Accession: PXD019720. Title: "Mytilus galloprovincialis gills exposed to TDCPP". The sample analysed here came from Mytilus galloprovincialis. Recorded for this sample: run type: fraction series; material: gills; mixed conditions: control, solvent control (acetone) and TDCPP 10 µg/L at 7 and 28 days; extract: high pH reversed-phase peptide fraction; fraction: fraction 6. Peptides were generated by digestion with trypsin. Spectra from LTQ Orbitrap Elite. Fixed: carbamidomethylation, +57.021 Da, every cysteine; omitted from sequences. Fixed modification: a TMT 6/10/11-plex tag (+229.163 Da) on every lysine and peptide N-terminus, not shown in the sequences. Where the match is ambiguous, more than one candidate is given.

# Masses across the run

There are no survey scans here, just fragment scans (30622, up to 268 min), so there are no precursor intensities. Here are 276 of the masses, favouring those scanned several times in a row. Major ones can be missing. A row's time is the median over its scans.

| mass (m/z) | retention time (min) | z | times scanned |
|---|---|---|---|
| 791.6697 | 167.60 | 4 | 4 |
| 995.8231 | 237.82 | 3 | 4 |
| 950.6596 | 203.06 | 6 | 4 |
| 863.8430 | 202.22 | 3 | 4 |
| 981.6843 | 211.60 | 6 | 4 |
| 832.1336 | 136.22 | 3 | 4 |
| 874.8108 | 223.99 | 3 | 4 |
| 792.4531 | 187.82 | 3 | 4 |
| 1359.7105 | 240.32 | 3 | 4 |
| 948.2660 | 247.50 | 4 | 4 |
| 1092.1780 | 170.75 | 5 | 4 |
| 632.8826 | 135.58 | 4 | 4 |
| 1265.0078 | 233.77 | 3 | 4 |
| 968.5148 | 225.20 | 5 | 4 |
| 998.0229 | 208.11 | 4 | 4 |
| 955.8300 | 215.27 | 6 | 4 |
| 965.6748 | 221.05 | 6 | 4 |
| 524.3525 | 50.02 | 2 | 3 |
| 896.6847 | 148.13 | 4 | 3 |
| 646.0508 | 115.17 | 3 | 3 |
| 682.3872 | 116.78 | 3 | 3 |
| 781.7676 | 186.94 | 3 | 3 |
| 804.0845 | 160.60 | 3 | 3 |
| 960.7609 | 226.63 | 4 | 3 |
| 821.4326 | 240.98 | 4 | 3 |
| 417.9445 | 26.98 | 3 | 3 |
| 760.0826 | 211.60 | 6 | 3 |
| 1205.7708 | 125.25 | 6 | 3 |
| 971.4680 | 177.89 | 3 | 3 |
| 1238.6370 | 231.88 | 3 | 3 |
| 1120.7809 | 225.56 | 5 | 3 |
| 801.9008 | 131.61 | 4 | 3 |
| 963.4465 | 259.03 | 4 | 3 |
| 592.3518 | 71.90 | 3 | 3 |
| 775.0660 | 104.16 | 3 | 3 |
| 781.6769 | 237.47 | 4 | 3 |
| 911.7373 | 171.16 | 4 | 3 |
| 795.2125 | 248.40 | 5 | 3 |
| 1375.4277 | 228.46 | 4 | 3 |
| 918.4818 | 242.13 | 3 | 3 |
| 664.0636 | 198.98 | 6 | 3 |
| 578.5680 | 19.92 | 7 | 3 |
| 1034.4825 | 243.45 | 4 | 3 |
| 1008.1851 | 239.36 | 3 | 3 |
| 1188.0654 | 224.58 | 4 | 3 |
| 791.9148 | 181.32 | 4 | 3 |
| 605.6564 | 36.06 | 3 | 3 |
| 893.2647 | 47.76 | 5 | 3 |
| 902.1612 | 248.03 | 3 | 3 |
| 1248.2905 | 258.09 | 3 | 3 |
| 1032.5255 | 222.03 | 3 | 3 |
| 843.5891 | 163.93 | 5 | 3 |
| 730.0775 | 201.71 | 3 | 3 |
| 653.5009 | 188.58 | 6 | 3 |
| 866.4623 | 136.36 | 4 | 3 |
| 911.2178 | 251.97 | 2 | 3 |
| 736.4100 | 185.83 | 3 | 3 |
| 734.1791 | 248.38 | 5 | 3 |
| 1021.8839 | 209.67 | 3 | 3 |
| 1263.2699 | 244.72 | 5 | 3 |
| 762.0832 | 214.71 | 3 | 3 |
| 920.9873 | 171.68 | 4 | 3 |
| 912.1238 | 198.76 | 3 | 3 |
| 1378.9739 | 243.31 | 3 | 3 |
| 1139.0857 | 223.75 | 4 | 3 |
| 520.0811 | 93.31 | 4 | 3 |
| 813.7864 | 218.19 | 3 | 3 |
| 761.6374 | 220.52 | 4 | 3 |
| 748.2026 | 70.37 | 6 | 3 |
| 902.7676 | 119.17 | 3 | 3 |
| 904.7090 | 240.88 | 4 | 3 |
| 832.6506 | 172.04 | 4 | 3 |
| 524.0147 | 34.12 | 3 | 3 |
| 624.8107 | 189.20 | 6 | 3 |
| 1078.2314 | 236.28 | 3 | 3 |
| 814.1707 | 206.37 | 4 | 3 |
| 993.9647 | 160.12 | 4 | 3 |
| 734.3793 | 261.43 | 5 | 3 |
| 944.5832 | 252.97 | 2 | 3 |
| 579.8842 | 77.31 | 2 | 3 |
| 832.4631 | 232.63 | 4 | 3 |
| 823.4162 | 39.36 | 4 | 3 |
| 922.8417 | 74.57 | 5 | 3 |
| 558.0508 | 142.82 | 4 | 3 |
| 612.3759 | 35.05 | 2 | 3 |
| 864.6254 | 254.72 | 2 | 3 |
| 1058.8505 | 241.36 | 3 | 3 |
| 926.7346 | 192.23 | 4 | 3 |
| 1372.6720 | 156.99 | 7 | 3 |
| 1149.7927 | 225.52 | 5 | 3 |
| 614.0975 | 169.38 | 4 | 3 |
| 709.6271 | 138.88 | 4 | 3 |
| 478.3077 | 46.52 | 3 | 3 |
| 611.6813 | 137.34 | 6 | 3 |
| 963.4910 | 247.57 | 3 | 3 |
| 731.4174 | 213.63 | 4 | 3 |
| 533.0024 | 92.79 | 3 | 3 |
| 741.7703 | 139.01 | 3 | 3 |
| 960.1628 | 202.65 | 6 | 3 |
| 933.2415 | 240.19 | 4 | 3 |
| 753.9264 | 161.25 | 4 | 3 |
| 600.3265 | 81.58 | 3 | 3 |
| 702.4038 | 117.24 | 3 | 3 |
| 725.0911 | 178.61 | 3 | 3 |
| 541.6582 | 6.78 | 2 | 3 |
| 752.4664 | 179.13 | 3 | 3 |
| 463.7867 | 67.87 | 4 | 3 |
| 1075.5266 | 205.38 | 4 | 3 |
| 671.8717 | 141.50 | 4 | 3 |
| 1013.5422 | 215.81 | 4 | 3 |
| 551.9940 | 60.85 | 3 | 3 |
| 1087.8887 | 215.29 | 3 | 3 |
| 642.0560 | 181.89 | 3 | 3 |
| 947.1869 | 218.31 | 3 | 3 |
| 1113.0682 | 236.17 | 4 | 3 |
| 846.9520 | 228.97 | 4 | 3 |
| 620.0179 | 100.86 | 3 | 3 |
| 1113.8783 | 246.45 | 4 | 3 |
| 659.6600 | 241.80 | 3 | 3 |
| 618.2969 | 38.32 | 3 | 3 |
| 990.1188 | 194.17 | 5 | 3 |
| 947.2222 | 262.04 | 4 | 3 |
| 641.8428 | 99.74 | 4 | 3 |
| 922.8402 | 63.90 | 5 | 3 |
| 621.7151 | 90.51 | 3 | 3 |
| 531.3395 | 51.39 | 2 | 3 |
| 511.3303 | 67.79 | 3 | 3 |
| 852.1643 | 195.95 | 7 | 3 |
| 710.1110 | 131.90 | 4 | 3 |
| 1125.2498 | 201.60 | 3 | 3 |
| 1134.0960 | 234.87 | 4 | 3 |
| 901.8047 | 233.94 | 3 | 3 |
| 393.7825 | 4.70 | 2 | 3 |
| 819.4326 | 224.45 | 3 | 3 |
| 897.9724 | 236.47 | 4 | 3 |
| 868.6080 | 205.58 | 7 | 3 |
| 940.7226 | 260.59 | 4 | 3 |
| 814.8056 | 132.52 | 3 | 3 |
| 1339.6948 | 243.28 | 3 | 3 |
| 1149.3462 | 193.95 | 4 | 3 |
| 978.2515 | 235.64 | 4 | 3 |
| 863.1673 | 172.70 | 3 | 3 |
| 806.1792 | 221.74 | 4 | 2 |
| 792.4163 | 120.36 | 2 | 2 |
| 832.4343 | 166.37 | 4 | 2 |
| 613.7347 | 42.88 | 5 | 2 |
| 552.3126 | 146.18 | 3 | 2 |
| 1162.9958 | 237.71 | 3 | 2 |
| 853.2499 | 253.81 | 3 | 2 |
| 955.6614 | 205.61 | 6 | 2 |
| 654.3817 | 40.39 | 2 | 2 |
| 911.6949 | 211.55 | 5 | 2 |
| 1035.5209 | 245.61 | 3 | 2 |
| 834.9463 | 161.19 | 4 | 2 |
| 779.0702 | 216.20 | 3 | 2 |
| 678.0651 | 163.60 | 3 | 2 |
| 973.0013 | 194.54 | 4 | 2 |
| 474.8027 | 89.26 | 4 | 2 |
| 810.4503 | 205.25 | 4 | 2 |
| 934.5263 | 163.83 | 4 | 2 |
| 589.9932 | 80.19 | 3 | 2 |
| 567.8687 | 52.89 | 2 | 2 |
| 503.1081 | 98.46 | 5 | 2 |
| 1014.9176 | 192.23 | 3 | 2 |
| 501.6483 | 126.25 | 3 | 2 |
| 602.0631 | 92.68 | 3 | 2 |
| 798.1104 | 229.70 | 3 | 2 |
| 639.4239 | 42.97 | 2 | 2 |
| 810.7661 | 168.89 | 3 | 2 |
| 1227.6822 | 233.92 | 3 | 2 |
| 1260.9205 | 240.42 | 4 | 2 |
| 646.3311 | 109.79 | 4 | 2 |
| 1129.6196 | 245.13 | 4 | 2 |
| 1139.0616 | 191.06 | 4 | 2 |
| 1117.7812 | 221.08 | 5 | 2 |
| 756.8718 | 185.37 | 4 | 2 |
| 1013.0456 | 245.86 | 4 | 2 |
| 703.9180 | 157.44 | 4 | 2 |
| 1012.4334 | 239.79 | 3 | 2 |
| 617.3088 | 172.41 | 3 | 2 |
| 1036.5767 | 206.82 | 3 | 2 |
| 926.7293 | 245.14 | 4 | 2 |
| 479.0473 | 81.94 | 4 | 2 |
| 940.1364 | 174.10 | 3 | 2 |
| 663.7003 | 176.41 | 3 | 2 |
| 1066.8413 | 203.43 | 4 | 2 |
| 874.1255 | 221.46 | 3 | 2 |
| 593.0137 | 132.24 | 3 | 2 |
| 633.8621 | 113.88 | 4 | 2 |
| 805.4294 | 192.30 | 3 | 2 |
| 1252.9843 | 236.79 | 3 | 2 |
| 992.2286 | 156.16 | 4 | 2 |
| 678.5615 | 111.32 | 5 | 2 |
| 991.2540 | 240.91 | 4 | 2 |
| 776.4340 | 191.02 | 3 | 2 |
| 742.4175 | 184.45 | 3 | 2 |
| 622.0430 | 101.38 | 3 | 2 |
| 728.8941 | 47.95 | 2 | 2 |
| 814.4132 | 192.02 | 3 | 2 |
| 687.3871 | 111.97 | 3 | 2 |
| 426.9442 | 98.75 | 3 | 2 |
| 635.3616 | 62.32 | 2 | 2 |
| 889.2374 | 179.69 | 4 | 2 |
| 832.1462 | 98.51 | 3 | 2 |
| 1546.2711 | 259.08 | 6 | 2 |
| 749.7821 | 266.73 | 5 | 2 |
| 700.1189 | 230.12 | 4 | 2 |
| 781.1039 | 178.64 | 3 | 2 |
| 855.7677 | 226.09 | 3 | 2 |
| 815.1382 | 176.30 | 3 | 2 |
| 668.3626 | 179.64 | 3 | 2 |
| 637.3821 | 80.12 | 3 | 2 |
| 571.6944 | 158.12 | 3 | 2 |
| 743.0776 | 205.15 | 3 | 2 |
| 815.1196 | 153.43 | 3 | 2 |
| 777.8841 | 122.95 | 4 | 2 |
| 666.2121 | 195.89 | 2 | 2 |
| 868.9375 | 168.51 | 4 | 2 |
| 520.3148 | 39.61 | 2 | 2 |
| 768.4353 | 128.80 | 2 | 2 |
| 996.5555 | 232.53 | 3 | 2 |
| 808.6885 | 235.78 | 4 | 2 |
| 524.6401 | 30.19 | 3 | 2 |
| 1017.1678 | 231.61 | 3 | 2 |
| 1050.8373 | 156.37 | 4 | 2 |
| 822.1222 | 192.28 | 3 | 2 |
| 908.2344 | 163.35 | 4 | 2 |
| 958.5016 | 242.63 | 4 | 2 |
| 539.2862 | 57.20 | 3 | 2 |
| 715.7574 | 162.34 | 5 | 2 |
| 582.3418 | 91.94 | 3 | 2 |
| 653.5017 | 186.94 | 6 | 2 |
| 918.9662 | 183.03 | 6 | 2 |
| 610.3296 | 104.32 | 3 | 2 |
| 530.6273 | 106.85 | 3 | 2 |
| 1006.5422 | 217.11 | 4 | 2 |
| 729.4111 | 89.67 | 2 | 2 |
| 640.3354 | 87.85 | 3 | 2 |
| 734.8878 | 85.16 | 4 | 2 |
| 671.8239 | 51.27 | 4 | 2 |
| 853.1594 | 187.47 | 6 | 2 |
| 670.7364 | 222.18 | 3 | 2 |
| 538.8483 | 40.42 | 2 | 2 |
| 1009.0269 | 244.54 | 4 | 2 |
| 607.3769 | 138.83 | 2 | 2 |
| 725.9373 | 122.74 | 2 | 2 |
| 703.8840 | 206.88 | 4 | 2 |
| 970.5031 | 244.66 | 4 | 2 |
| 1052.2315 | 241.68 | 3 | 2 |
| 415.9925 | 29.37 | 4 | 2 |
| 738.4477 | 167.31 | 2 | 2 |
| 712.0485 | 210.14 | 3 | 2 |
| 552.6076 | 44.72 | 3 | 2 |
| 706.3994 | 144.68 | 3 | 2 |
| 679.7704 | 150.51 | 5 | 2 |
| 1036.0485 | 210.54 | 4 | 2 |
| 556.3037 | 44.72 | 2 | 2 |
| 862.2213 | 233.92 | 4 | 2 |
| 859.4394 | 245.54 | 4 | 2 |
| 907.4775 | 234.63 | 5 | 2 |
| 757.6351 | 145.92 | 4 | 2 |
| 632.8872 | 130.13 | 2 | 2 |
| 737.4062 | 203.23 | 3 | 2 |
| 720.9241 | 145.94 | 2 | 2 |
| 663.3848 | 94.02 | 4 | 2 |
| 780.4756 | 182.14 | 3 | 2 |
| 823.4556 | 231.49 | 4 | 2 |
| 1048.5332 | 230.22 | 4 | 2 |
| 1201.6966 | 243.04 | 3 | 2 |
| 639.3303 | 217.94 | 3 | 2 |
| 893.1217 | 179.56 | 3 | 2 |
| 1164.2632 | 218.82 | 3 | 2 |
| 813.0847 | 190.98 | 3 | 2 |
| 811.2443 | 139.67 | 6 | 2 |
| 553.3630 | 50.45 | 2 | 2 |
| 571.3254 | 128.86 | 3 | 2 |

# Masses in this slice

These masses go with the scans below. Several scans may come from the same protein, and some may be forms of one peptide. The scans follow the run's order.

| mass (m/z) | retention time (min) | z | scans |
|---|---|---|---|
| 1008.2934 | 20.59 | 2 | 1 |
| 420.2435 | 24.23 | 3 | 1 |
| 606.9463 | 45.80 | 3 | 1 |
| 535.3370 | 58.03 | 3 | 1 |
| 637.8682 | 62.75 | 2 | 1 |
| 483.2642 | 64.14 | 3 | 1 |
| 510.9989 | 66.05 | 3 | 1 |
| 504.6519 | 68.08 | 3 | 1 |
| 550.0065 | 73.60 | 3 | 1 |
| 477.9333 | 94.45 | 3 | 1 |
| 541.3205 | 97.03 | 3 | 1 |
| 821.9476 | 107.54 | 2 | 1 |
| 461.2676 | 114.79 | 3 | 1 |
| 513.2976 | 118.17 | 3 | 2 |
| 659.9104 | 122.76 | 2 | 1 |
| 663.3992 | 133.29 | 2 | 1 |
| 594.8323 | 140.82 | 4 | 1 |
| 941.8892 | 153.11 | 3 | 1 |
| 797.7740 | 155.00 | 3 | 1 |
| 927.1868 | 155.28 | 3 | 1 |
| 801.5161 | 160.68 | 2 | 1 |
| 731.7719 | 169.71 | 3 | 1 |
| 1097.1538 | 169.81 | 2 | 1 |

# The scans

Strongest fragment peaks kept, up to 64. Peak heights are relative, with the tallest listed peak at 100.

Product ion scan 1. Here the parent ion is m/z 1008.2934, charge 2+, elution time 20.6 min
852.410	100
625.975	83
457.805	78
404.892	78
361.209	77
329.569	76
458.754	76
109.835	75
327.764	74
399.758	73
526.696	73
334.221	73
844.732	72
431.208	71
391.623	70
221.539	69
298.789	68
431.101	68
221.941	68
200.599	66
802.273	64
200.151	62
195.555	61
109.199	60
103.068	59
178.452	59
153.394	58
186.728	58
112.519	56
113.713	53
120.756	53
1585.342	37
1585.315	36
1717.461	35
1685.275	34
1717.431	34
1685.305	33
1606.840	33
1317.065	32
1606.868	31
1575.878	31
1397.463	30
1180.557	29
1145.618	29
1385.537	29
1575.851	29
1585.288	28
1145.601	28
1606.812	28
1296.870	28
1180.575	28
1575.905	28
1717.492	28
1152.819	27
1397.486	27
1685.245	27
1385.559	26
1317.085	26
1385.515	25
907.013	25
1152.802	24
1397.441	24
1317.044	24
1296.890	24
Candidate: no peptide assigned

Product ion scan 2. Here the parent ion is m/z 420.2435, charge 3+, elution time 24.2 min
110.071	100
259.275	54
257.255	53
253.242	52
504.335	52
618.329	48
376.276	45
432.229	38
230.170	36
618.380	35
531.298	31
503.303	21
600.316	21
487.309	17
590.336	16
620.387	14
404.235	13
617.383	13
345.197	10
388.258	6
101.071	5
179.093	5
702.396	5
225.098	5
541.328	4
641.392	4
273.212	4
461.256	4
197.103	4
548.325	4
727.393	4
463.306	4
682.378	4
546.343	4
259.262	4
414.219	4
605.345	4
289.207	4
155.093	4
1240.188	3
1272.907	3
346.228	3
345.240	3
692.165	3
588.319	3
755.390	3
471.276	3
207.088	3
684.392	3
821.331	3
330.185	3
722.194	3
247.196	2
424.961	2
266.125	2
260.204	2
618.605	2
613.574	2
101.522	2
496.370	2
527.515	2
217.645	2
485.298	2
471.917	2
Candidate: DSVSHQK [0.99]
Source protein: Kinesin-like protein (MGAL_10B045046, A0A8B6GL53)
Peak identities:
immonium Q: 101.07
immonium H: 110.07
internal SH-CO: 197.10
internal SH-H2O: 207.09
internal SH: 225.10
intact tag: 230.17
internal HQ: 266.13
b1: 345.20
y1: 376.28
a2: 404.24
b2-H2O: 414.22
b2: 432.23
y2-NH3: 487.31
a3: 503.30
y2: 504.34
b3: 531.30
a4: 590.34
b4-H2O: 600.32
b4: 618.33
y3: 641.39
a5: 727.39
b5: 755.39

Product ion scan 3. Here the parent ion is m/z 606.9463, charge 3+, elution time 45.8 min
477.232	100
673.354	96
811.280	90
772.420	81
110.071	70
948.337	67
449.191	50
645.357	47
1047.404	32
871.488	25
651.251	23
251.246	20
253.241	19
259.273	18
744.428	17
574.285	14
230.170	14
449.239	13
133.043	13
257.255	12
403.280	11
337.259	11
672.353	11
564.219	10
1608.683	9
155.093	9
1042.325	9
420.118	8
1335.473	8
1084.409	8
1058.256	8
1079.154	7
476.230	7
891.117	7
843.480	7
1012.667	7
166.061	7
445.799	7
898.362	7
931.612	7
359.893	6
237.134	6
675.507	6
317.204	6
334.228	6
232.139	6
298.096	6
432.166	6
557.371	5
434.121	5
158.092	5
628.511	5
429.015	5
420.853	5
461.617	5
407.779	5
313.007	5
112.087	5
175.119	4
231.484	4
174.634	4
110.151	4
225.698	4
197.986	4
Candidate: SCPVVVHCSDGCGR [0.99]
Source protein: Receptor-type tyrosine-protein phosphatase N (MGAL_10B006503, A0A8B6FWD8)
Peak identities:
immonium H: 110.07
immonium R-NH3: 112.09
immonium C(cam): 133.04
y1-NH3: 158.09
y1: 175.12
intact tag: 230.17
y2: 232.14
internal VH: 237.13
internal HC: 298.10
b1: 317.20
internal CSDG: 420.12
y4-NH3: 432.17
y4: 449.19
a2: 449.24
b2: 477.23
y5: 564.22
b3: 574.29
a4: 645.36
y6: 651.25
b4: 673.35
a5: 744.43
b5: 772.42
y7: 811.28
b6: 871.49
y8: 948.34
y9: 1047.40

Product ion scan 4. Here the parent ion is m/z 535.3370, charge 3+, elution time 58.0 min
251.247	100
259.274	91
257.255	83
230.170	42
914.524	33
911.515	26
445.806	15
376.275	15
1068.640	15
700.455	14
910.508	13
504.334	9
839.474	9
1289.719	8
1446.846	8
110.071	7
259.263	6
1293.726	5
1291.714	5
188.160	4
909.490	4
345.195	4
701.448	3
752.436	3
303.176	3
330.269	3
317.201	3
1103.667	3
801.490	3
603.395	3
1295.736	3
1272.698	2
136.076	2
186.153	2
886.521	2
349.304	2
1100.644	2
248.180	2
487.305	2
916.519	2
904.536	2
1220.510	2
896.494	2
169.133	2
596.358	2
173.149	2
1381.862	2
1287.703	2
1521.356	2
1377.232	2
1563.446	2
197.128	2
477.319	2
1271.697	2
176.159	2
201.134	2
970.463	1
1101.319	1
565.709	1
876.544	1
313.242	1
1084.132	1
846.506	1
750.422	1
Candidate: DKTTPVQK [0.90]
Source protein: Switch-associated protein 70 (MGAL_10B070458, A0A8B6D515)
Peak identities:
intact tag: 230.17
a1: 317.20
b1: 345.20
y1: 376.28
y2-NH3: 487.31
y2: 504.33
y3: 603.40
y4: 700.46
y5: 801.49
a4: 876.54
b4-H2O: 886.52
b4: 904.54
b6: 1100.64

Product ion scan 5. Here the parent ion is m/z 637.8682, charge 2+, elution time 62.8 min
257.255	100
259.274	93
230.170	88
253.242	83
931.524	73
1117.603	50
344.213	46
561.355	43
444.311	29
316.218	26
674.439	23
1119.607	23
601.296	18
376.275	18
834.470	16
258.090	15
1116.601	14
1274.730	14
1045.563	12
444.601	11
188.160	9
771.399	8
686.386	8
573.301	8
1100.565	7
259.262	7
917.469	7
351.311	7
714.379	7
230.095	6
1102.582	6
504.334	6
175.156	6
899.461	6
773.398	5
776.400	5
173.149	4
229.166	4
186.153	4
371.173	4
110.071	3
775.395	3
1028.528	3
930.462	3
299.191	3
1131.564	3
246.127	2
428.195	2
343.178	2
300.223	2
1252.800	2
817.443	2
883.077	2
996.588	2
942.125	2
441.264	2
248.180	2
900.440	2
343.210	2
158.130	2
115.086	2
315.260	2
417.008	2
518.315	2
Candidate: NPCIGQK [0.99]
Source protein: Integrin beta (MGAL_10B081460, A0A8B6DS00)
Peak identities:
intact tag: 230.17
a1: 316.22
b1: 344.21
internal PCI: 371.17
y1: 376.28
internal PCIG: 428.20
b2: 441.26
y2: 504.33
y3: 561.36
a3: 573.30
b3: 601.30
y4: 674.44
a4: 686.39
b4: 714.38
b5: 771.40
y5-NH3: 817.44
y5: 834.47
b6: 899.46
y6: 931.52
precursor: 1274.73

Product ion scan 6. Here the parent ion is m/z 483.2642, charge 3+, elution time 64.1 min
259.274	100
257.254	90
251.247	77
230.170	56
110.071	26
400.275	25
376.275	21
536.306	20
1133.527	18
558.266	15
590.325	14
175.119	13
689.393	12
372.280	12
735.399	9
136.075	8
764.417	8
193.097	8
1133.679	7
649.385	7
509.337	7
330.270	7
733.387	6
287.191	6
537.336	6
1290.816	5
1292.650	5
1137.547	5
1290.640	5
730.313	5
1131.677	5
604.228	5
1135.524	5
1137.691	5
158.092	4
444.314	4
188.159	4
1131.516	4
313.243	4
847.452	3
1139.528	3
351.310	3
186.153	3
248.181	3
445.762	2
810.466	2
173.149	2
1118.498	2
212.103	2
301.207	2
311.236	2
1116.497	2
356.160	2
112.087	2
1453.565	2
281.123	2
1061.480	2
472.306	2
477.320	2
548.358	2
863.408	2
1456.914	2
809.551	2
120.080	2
Candidate: GLHM(ox)DLCK [0.99]
Source protein: Uncharacterized protein (MGAL_10B069791, A0A8B6BP72)
Peak identities:
immonium H: 110.07
intact tag: 230.17
b1: 287.19
a2: 372.28
y1: 376.28
b2: 400.28
a3: 509.34
y2: 536.31
b3: 537.34
y3: 649.39
b5-CH4SO: 735.40
y4: 764.42
y5-CH4SO: 847.45

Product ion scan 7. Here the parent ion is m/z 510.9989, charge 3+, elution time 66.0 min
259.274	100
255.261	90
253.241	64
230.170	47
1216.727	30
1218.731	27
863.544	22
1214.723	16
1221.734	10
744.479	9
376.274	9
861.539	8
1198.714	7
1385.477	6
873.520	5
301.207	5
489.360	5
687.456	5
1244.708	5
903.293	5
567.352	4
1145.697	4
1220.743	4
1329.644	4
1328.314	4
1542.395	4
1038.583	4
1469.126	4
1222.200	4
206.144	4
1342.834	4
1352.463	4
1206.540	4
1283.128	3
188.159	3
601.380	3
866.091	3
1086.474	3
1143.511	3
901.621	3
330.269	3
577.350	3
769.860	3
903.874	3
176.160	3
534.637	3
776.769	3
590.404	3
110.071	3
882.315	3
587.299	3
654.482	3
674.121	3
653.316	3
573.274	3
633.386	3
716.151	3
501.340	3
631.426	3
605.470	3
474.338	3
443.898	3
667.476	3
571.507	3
Candidate: AKEGPTLK [0.90]
Source protein: CSD domain-containing protein (MGAL_10B093451, A0A8B6EPF3)
Peak identities:
intact tag: 230.17
b1: 301.21
y1: 376.27
y2: 489.36
y3: 590.40
y4: 687.46
y5: 744.48
y6: 873.52

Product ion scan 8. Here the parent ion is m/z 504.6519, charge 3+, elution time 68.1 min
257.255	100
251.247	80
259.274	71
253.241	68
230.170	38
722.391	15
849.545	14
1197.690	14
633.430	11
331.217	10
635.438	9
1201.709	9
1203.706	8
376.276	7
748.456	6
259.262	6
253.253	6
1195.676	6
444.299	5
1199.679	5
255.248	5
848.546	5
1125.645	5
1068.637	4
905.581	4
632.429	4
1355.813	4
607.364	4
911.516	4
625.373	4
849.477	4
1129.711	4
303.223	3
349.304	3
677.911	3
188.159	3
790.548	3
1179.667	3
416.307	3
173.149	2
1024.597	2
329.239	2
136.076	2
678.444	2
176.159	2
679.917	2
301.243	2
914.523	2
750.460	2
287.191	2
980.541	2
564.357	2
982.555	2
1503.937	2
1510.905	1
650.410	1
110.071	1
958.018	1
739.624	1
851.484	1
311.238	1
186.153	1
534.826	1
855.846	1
Candidate: TIYN(deam)GKK [0.75]; else something else [0.25]
Source protein: Adenylyl cyclase-associated protein (MGAL_10B040903, A0A8B6D2D4), if the peptide is right
Peak identities:
immonium Y: 136.08
intact tag: 230.17
a1: 303.22
b1: 331.22
y1: 376.28
a2: 416.31
b2: 444.30
y5^2+: 534.83
b3: 607.36
b4: 722.39
y3: 790.55
y4: 905.58
y5: 1068.64

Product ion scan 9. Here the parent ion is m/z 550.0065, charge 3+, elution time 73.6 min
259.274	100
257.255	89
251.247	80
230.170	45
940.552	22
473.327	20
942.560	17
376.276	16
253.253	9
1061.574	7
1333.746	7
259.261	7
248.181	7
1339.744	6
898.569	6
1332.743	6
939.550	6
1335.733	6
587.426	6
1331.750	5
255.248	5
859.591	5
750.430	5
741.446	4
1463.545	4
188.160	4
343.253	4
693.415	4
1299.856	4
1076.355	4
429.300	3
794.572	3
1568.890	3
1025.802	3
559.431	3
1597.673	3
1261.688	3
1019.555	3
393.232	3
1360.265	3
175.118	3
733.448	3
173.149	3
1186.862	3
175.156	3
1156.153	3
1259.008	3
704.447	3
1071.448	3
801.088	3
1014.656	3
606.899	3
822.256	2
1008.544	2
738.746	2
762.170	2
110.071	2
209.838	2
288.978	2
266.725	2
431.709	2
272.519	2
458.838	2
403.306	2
Candidate: KPVDYNPK [0.90]
Source protein: carbamoyl-phosphate synthase (glutamine-hydrolyzing) (MGAL_10B013023, A0A8B6BPD6)
Peak identities:
intact tag: 230.17
y1: 376.28
y2: 473.33
a1: 559.43
b1: 587.43
y4: 750.43
b4: 898.57
y7: 1061.57

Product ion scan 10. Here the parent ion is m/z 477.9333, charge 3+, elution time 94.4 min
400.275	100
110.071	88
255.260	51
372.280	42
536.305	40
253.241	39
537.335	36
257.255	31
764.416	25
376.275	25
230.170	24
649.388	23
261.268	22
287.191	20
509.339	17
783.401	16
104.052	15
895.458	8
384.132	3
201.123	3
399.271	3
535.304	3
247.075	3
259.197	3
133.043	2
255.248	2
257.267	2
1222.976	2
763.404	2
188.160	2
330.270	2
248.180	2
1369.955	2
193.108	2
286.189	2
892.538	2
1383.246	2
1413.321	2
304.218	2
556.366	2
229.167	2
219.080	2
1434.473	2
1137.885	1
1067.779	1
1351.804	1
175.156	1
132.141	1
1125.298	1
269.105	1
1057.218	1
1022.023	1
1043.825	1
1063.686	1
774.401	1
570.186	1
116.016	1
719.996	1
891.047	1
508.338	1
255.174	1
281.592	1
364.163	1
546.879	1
Relative to scan 6, this peptide measures about 15.99 Da lighter. Recurring here: scan 6's b1, b2, b3, y1, y2, y3 and y4.
Candidate: GLHMDLCK [0.99]
Source protein: Uncharacterized protein (MGAL_10B069791, A0A8B6BP72)
Peak identities:
immonium M: 104.05
immonium H: 110.07
immonium C(cam): 133.04
internal MD-CO: 219.08
intact tag: 230.17
internal MD: 247.08
a1: 259.20
internal HM: 269.11
b1: 287.19
a2: 372.28
y1: 376.28
internal HMD: 384.13
b2: 400.28
a3: 509.34
y2: 536.31
b3: 537.34
y3: 649.39
y4: 764.42
b5: 783.40
y5: 895.46

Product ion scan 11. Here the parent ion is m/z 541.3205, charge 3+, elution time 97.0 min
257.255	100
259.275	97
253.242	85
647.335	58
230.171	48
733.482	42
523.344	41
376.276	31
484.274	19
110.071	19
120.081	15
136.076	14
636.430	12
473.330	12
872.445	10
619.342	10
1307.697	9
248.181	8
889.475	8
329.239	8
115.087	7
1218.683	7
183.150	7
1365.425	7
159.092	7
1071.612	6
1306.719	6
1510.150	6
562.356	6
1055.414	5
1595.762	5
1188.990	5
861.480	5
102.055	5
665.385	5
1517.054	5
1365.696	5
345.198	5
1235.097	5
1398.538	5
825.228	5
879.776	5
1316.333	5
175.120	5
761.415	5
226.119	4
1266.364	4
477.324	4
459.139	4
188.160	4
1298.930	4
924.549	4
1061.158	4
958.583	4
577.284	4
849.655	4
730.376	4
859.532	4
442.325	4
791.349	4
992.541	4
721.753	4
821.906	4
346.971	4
Candidate: DRYPQPIFK [0.99]
Source protein: mRNA (guanine-N(7))-methyltransferase (MGAL_10B074667, A0A8B6EWS1)
Peak identities:
immonium F: 120.08
immonium Y: 136.08
intact tag: 230.17
b1: 345.20
y1: 376.28
b2-NH3: 484.27
y2: 523.34
y3: 636.43
b3-NH3: 647.34
y4: 733.48
b4: 761.42
a5: 861.48
b5-NH3: 872.45
b5: 889.48

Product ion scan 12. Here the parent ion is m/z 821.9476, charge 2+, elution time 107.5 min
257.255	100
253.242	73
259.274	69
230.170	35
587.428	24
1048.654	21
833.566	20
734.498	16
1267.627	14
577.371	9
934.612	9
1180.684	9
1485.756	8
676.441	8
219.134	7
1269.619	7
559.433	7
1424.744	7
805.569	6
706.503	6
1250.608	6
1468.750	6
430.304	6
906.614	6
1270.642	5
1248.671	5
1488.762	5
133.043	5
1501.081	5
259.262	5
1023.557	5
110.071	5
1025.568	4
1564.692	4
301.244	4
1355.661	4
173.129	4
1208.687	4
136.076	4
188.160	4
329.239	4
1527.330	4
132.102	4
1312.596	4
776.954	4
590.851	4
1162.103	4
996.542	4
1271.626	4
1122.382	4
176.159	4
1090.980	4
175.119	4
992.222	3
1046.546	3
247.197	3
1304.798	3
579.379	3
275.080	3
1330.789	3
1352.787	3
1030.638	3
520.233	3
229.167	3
Candidate: KFVTNCTDSI [0.99]
Source protein: Adenylyl cyclase-associated protein (MGAL_10B040903, A0A8B6D2D4)
Peak identities:
y1: 132.10
immonium C(cam): 133.04
y2: 219.13
intact tag: 230.17
a1: 559.43
b1: 587.43
a2: 706.50
b2: 734.50
a3: 805.57
b3: 833.57
a4: 906.61
b4: 934.61
b5-H2O: 1030.64
b5: 1048.65
a6: 1180.68
b6: 1208.69

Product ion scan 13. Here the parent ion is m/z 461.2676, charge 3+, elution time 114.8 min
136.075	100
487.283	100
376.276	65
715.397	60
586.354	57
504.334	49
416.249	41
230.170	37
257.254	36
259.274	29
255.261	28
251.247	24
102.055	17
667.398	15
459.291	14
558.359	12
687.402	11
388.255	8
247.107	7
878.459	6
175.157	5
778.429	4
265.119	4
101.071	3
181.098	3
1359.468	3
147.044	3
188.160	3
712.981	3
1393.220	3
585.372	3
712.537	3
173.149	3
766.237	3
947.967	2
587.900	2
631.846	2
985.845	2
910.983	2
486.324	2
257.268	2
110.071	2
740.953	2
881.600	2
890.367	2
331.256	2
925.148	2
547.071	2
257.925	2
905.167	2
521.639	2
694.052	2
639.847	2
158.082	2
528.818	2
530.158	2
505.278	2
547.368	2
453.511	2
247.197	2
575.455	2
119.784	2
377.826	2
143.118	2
Candidate: WAVEYQK [0.99]
Source protein: Adenylyl cyclase-associated protein (MGAL_10B040903, A0A8B6D2D4)
Peak identities:
immonium Q: 101.07
immonium E: 102.06
immonium Y: 136.08
intact tag: 230.17
y1: 376.28
a1: 388.26
b1: 416.25
a2: 459.29
y2-H2O: 486.32
b2: 487.28
y2: 504.33
a3: 558.36
b3: 586.35
y3: 667.40
a4: 687.40
b4: 715.40
y4-H2O: 778.43
b5: 878.46

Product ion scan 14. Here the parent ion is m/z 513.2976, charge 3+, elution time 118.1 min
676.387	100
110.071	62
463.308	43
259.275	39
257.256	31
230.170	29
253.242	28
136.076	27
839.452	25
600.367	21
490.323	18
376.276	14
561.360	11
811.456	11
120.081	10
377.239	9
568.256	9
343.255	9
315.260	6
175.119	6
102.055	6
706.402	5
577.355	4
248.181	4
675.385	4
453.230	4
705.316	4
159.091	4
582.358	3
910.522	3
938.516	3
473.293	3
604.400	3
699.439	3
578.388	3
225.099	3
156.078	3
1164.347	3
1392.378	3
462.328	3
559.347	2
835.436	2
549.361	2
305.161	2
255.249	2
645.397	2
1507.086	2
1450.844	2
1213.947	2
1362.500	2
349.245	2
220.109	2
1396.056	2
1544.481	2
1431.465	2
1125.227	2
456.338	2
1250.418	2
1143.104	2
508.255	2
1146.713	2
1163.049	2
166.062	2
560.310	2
Candidate: FLADYVHSK [0.99]
Source protein: Alpha-galactosidase (MGAL_10B003662, A0A8B6CG44)
Peak identities:
immonium H: 110.07
immonium F: 120.08
immonium Y: 136.08
internal HS: 225.10
intact tag: 230.17
a1: 349.25
y1: 376.28
b1: 377.24
a2: 462.33
y2: 463.31
b2: 490.32
b3: 561.36
y3-H2O: 582.36
y3: 600.37
b4: 676.39
y4: 699.44
a5: 811.46
b5: 839.45
a6: 910.52
b6: 938.52

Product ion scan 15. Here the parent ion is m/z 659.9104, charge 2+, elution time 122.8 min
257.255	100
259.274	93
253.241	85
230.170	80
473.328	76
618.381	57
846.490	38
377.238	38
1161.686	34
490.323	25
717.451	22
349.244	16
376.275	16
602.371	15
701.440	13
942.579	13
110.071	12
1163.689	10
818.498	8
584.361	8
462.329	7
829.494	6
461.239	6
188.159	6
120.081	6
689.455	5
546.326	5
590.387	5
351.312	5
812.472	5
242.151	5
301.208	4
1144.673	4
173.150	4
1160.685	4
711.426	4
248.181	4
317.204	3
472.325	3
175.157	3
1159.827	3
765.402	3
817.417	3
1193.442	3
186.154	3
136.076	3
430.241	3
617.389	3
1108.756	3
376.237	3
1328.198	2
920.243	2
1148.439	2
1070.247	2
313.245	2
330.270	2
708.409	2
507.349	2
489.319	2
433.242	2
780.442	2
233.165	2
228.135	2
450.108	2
Candidate: FLQVEPK [0.99]
Source protein: Electron transfer flavoprotein-ubiquinone oxidoreductase (MGAL_10B050110, A0A8B6G5N5)
Peak identities:
immonium F: 120.08
intact tag: 230.17
a1: 349.24
y1: 376.28
b1: 377.24
a2: 462.33
y2: 473.33
b2: 490.32
y3-H2O: 584.36
a3: 590.39
y3: 602.37
b3: 618.38
a4: 689.46
y4: 701.44
b4: 717.45
y5-NH3: 812.47
a5: 818.50
y5: 829.49
b5: 846.49
y6: 942.58

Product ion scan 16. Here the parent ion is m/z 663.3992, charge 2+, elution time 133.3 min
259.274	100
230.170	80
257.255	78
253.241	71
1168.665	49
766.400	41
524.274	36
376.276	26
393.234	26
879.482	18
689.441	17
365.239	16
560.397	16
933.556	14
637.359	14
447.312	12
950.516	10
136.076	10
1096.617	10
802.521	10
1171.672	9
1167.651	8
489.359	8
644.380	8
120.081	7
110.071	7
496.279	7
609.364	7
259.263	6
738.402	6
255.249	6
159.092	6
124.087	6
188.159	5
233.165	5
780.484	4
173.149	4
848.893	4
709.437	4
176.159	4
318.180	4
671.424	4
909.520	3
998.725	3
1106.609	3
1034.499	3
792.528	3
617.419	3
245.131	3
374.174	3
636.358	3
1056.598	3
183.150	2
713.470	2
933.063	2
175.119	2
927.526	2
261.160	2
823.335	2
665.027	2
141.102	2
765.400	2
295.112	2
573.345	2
Candidate: YMIEIAK [0.99]
Source protein: IST1 homolog (MGAL_10B034749, A0A8B6EWB6)
Peak identities:
immonium Y: 136.08
intact tag: 230.17
a1: 365.24
internal MIE: 374.17
y1: 376.28
b1: 393.23
y2: 447.31
a2: 496.28
b2: 524.27
y3: 560.40
a3: 609.36
b3: 637.36
y4-H2O: 671.42
y4: 689.44
a4: 738.40
b4: 766.40
y5: 802.52
b5: 879.48
y6: 933.56
b6: 950.52

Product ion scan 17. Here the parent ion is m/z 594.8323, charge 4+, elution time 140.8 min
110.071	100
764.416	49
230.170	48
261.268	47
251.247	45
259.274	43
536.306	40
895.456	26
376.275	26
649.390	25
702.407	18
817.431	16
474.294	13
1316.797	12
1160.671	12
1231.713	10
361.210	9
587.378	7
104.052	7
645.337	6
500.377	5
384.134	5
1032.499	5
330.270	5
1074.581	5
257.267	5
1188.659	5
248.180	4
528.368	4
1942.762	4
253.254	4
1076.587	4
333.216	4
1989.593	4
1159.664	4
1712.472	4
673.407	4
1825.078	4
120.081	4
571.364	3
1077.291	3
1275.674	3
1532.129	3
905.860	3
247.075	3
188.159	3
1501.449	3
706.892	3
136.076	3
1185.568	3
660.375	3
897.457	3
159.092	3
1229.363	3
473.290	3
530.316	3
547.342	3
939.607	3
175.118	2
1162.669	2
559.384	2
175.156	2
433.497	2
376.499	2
Relative to scan 10, this peptide measures about 944.52 Da heavier. The peaks in common include that scan's y1, y2, y3, y4 and y5. Shifted by that mass: that scan's b1 to 1231.71 (b7 here).
Candidate: MLIDDKGLHMDLCK [0.99]
Source protein: Uncharacterized protein (MGAL_10B069791, A0A8B6BP72)
Peak identities:
immonium M: 104.05
immonium H: 110.07
intact tag: 230.17
internal MD: 247.08
a1: 333.22
b1: 361.21
y1: 376.28
internal HMD: 384.13
internal DK: 473.29
b2: 474.29
internal KGL: 528.37
internal DKG: 530.32
y2: 536.31
a3: 559.38
b3: 587.38
internal DDKG: 645.34
y3: 649.39
b4: 702.41
y4: 764.42
b5: 817.43
y5: 895.46
precursor^2+: 1188.66
b7: 1231.71

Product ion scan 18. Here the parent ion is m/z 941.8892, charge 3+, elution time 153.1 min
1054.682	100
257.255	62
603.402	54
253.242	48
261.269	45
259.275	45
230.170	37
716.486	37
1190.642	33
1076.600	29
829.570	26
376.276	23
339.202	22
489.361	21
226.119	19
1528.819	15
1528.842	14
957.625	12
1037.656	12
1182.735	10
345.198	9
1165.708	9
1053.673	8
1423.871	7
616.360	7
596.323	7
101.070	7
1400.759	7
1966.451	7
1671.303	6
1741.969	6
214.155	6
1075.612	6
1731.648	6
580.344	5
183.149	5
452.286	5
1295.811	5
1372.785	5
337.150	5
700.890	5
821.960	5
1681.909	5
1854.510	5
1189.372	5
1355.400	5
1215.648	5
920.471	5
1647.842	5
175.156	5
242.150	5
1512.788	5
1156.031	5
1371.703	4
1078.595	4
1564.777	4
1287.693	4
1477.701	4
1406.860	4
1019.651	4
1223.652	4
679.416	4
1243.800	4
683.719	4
Candidate: DGTKTDNPIQLQPQLINLK [0.99]
Source protein: Integrin beta (MGAL_10B081460, A0A8B6DS00)
Peak identities:
immonium Q: 101.07
internal IQ-CO: 214.16
internal QP: 226.12
intact tag: 230.17
internal IQ: 242.15
internal PIQ: 339.20
b1: 345.20
y1: 376.28
internal PIQL: 452.29
y2: 489.36
internal PIQLQ: 580.34
y3: 603.40
internal PQLINL: 679.42
b9^2+: 700.89
y4: 716.49
y5: 829.57
y6: 957.63
y7-NH3: 1037.66
y7: 1054.68
b6: 1076.60
y8-NH3: 1165.71
y8: 1182.74
b7: 1190.64
b8: 1287.69
y9: 1295.81
a9: 1372.79
b9: 1400.76
y10-NH3: 1406.86
y10: 1423.87
b10: 1528.84

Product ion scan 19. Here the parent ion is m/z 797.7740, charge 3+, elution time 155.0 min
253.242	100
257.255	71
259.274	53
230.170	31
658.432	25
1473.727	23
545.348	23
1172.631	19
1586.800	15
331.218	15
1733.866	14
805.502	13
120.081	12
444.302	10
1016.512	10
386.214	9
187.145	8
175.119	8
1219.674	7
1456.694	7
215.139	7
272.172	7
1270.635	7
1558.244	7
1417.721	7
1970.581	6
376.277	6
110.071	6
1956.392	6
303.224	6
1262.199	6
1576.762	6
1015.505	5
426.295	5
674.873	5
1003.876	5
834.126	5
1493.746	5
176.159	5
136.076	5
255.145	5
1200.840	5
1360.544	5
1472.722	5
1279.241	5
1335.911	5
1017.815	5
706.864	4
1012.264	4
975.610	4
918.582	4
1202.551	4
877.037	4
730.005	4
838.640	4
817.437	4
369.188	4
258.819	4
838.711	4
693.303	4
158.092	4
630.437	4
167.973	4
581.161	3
Candidate: TITIFIGEDGWKGENPR [0.99]
Source protein: Uncharacterized protein (MGAL_10B069791, A0A8B6BP72)
Peak identities:
immonium F: 120.08
y1-NH3: 158.09
y1: 175.12
intact tag: 230.17
y2-NH3: 255.15
y2: 272.17
a1: 303.22
b1: 331.22
y3-NH3: 369.19
y3: 386.21
b2-H2O: 426.30
b2: 444.30
b3: 545.35
a4: 630.44
b4: 658.43
b5: 805.50
b6: 918.58
b7: 975.61
y8: 1172.63
b9: 1219.67
y9-NH3: 1270.64
y11-NH3: 1456.69
y11: 1473.73
y12: 1586.80
y13: 1733.87

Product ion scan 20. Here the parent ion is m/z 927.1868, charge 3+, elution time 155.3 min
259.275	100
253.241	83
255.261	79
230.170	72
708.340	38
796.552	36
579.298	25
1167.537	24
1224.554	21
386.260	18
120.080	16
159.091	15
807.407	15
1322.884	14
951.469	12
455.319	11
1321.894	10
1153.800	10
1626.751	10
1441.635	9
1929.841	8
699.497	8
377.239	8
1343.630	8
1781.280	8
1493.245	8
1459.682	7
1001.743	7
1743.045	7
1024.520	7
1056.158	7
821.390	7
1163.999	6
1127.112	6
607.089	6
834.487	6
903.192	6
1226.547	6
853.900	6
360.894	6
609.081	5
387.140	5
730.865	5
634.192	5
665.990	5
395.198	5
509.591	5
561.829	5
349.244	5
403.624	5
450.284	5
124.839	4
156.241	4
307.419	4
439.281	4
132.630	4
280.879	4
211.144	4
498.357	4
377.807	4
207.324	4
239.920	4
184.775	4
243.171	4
Candidate: FSDEVGSTDGFSPAKPKPLL [0.99]
Source protein: 5'-nucleotidase domain-containing protein 1 (MGAL_10B008132, A0A8B6G0B0)
Peak identities:
immonium F: 120.08
intact tag: 230.17
a1: 349.24
b1: 377.24
b3: 579.30
y4: 699.50
b4: 708.34
y5: 796.55
b5: 807.41
b7: 951.47
y6: 1153.80
b9: 1167.54
b10: 1224.55
y8: 1321.89
b14: 1626.75

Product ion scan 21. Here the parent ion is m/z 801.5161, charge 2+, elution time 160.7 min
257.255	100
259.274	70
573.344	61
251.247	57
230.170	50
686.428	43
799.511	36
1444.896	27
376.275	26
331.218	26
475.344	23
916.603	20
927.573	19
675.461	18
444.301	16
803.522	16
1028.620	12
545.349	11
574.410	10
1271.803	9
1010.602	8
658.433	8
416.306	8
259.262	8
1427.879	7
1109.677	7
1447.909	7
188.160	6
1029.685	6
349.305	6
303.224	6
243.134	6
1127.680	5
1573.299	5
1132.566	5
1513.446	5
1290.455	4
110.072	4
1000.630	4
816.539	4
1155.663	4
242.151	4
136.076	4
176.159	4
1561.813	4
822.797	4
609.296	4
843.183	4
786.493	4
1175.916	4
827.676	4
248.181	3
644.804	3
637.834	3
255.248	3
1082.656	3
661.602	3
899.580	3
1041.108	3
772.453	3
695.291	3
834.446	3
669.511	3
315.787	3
Candidate: TIEILQTVVK [0.99]
Source protein: Mitochondria-eating protein C-terminal domain-containing protein (MGAL_10B048980, A0A8B6BW48)
Peak identities:
intact tag: 230.17
internal LQ: 242.15
internal IE: 243.13
a1: 303.22
b1: 331.22
y1: 376.28
a2: 416.31
b2: 444.30
y2: 475.34
a3: 545.35
b3: 573.34
y3: 574.41
y4-NH3: 658.43
y4: 675.46
b4: 686.43
y5-NH3: 786.49
b5: 799.51
y5: 803.52
y6-NH3: 899.58
y6: 916.60
b6: 927.57
a7: 1000.63
b7-H2O: 1010.60
b7: 1028.62
y7: 1029.69
b8-H2O: 1109.68
b8: 1127.68
y9: 1271.80

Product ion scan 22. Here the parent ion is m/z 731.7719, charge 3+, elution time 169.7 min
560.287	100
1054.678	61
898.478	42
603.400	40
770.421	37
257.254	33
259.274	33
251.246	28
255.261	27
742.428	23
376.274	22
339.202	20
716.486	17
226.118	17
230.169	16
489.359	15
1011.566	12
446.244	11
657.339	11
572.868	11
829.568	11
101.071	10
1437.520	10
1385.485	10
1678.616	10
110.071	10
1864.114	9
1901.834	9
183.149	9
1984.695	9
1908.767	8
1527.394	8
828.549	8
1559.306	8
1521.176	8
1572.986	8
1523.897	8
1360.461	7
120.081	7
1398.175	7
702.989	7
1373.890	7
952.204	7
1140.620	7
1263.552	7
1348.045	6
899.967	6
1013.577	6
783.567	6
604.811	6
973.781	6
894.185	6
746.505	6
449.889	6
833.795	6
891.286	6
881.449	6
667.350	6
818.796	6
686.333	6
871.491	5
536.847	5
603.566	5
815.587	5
Against scan 18, this peptide measures about 630.35 Da lighter. The peaks in common include that scan's y1, y2, y3, y4, y5 and y7. Shifted by that mass: scan 18's b6 to 446.24 (b2 here), b7 to 560.29 (b3 here), b8 to 657.34 (b4 here), b9 to 770.42 (b5 here), b10 to 898.48 (b6 here).
Candidate: TDNPIQLQPQLINLK [0.99]
Source protein: Integrin beta (MGAL_10B081460, A0A8B6DS00)
Peak identities:
immonium Q: 101.07
internal QP: 226.12
intact tag: 230.17
internal PIQ: 339.20
y1: 376.27
b2: 446.24
y2: 489.36
b3: 560.29
y3: 603.40
b4: 657.34
y4: 716.49
a5: 742.43
b5: 770.42
y5: 829.57
b6-NH3: 881.45
b6: 898.48
b7: 1011.57
y7: 1054.68

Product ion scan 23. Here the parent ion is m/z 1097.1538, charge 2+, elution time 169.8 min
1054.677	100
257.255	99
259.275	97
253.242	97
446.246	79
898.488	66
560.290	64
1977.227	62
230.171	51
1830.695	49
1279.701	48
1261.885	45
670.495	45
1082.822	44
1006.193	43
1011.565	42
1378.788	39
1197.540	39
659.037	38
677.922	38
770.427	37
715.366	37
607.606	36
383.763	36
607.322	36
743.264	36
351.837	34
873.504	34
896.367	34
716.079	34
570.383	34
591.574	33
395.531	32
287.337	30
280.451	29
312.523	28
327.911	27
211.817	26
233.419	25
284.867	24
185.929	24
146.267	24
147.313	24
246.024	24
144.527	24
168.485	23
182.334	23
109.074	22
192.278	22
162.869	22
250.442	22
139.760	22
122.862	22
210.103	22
The same neutral mass as scan 22, in a different charge state and at about the same time. Shared peaks include that scan's b2, b3, b5, b6, b7 and y7.
Candidate: TDNPIQLQPQLINLK [0.90]
Source protein: Integrin beta (MGAL_10B081460, A0A8B6DS00)
Peak identities:
intact tag: 230.17
b2: 446.25
b3: 560.29
b5: 770.43
b6: 898.49
b7: 1011.57
y7: 1054.68

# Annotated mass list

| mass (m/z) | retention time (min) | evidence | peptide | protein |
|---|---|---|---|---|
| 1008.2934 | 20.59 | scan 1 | no label | - |
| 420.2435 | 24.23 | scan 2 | DSVSHQK | Kinesin-like protein (A0A8B6GL53) |
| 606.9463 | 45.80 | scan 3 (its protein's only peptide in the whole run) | SCPVVVHCSDGCGR | Receptor-type tyrosine-protein phosphatase N (A0A8B6FWD8) (rests on one peptide) |
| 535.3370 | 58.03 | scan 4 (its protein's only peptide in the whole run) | DKTTPVQK | Switch-associated protein 70 (A0A8B6D515) (rests on one peptide) |
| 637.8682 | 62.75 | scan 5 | NPCIGQK | Integrin beta (A0A8B6DS00) |
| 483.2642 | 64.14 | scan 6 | GLHM(ox)DLCK | Uncharacterized protein (A0A8B6BP72) |
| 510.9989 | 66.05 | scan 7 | AKEGPTLK | CSD domain-containing protein (A0A8B6EPF3) |
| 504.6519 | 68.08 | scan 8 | TIYN(deam)GKK (uncertain) | Adenylyl cyclase-associated protein (A0A8B6D2D4), if the peptide is right |
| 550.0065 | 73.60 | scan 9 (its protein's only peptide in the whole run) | KPVDYNPK | carbamoyl-phosphate synthase (glutamine-hydrolyzing) (A0A8B6BPD6) (rests on one peptide) |
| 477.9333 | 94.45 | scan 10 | GLHMDLCK | Uncharacterized protein (A0A8B6BP72) |
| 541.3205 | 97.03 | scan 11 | DRYPQPIFK | mRNA (guanine-N(7))-methyltransferase (A0A8B6EWS1) |
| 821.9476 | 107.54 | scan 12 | KFVTNCTDSI | Adenylyl cyclase-associated protein (A0A8B6D2D4) |
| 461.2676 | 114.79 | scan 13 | WAVEYQK | Adenylyl cyclase-associated protein (A0A8B6D2D4) |
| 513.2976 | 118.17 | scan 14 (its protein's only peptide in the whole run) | FLADYVHSK | Alpha-galactosidase (A0A8B6CG44) (rests on one peptide) |
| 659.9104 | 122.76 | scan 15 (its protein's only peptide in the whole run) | FLQVEPK | Electron transfer flavoprotein-ubiquinone oxidoreductase (A0A8B6G5N5) (rests on one peptide) |
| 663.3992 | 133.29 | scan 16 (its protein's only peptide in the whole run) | YMIEIAK | IST1 homolog (A0A8B6EWB6) (rests on one peptide) |
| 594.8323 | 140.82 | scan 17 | MLIDDKGLHMDLCK | Uncharacterized protein (A0A8B6BP72) |
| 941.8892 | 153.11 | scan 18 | DGTKTDNPIQLQPQLINLK | Integrin beta (A0A8B6DS00) |
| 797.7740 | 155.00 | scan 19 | TITIFIGEDGWKGENPR | Uncharacterized protein (A0A8B6BP72) |
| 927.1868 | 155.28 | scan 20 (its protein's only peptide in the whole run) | FSDEVGSTDGFSPAKPKPLL | 5'-nucleotidase domain-containing protein 1 (A0A8B6G0B0) (rests on one peptide) |
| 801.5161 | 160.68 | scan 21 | TIEILQTVVK | Mitochondria-eating protein C-terminal domain-containing protein (A0A8B6BW48) |
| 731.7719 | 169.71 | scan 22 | TDNPIQLQPQLINLK | Integrin beta (A0A8B6DS00) |
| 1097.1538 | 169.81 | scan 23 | TDNPIQLQPQLINLK | Integrin beta (A0A8B6DS00) |

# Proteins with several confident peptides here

- Scans 5, 18, 22 and 23: 3 peptides of Integrin beta (MGAL_10B081460, A0A8B6DS00). These scans cover residues 32-38 and 97-115 of its 503 residues.
- Scans 6, 10, 17 and 19: 3 peptides of Uncharacterized protein (MGAL_10B069791, A0A8B6BP72). These scans cover residues 19-49 of its 89 residues.
- Scans 12 and 13: 2 peptides of Adenylyl cyclase-associated protein (MGAL_10B040903, A0A8B6D2D4). These scans cover residues 243-249 and 379-388 of its 388 residues. Scan 8 may belong here too.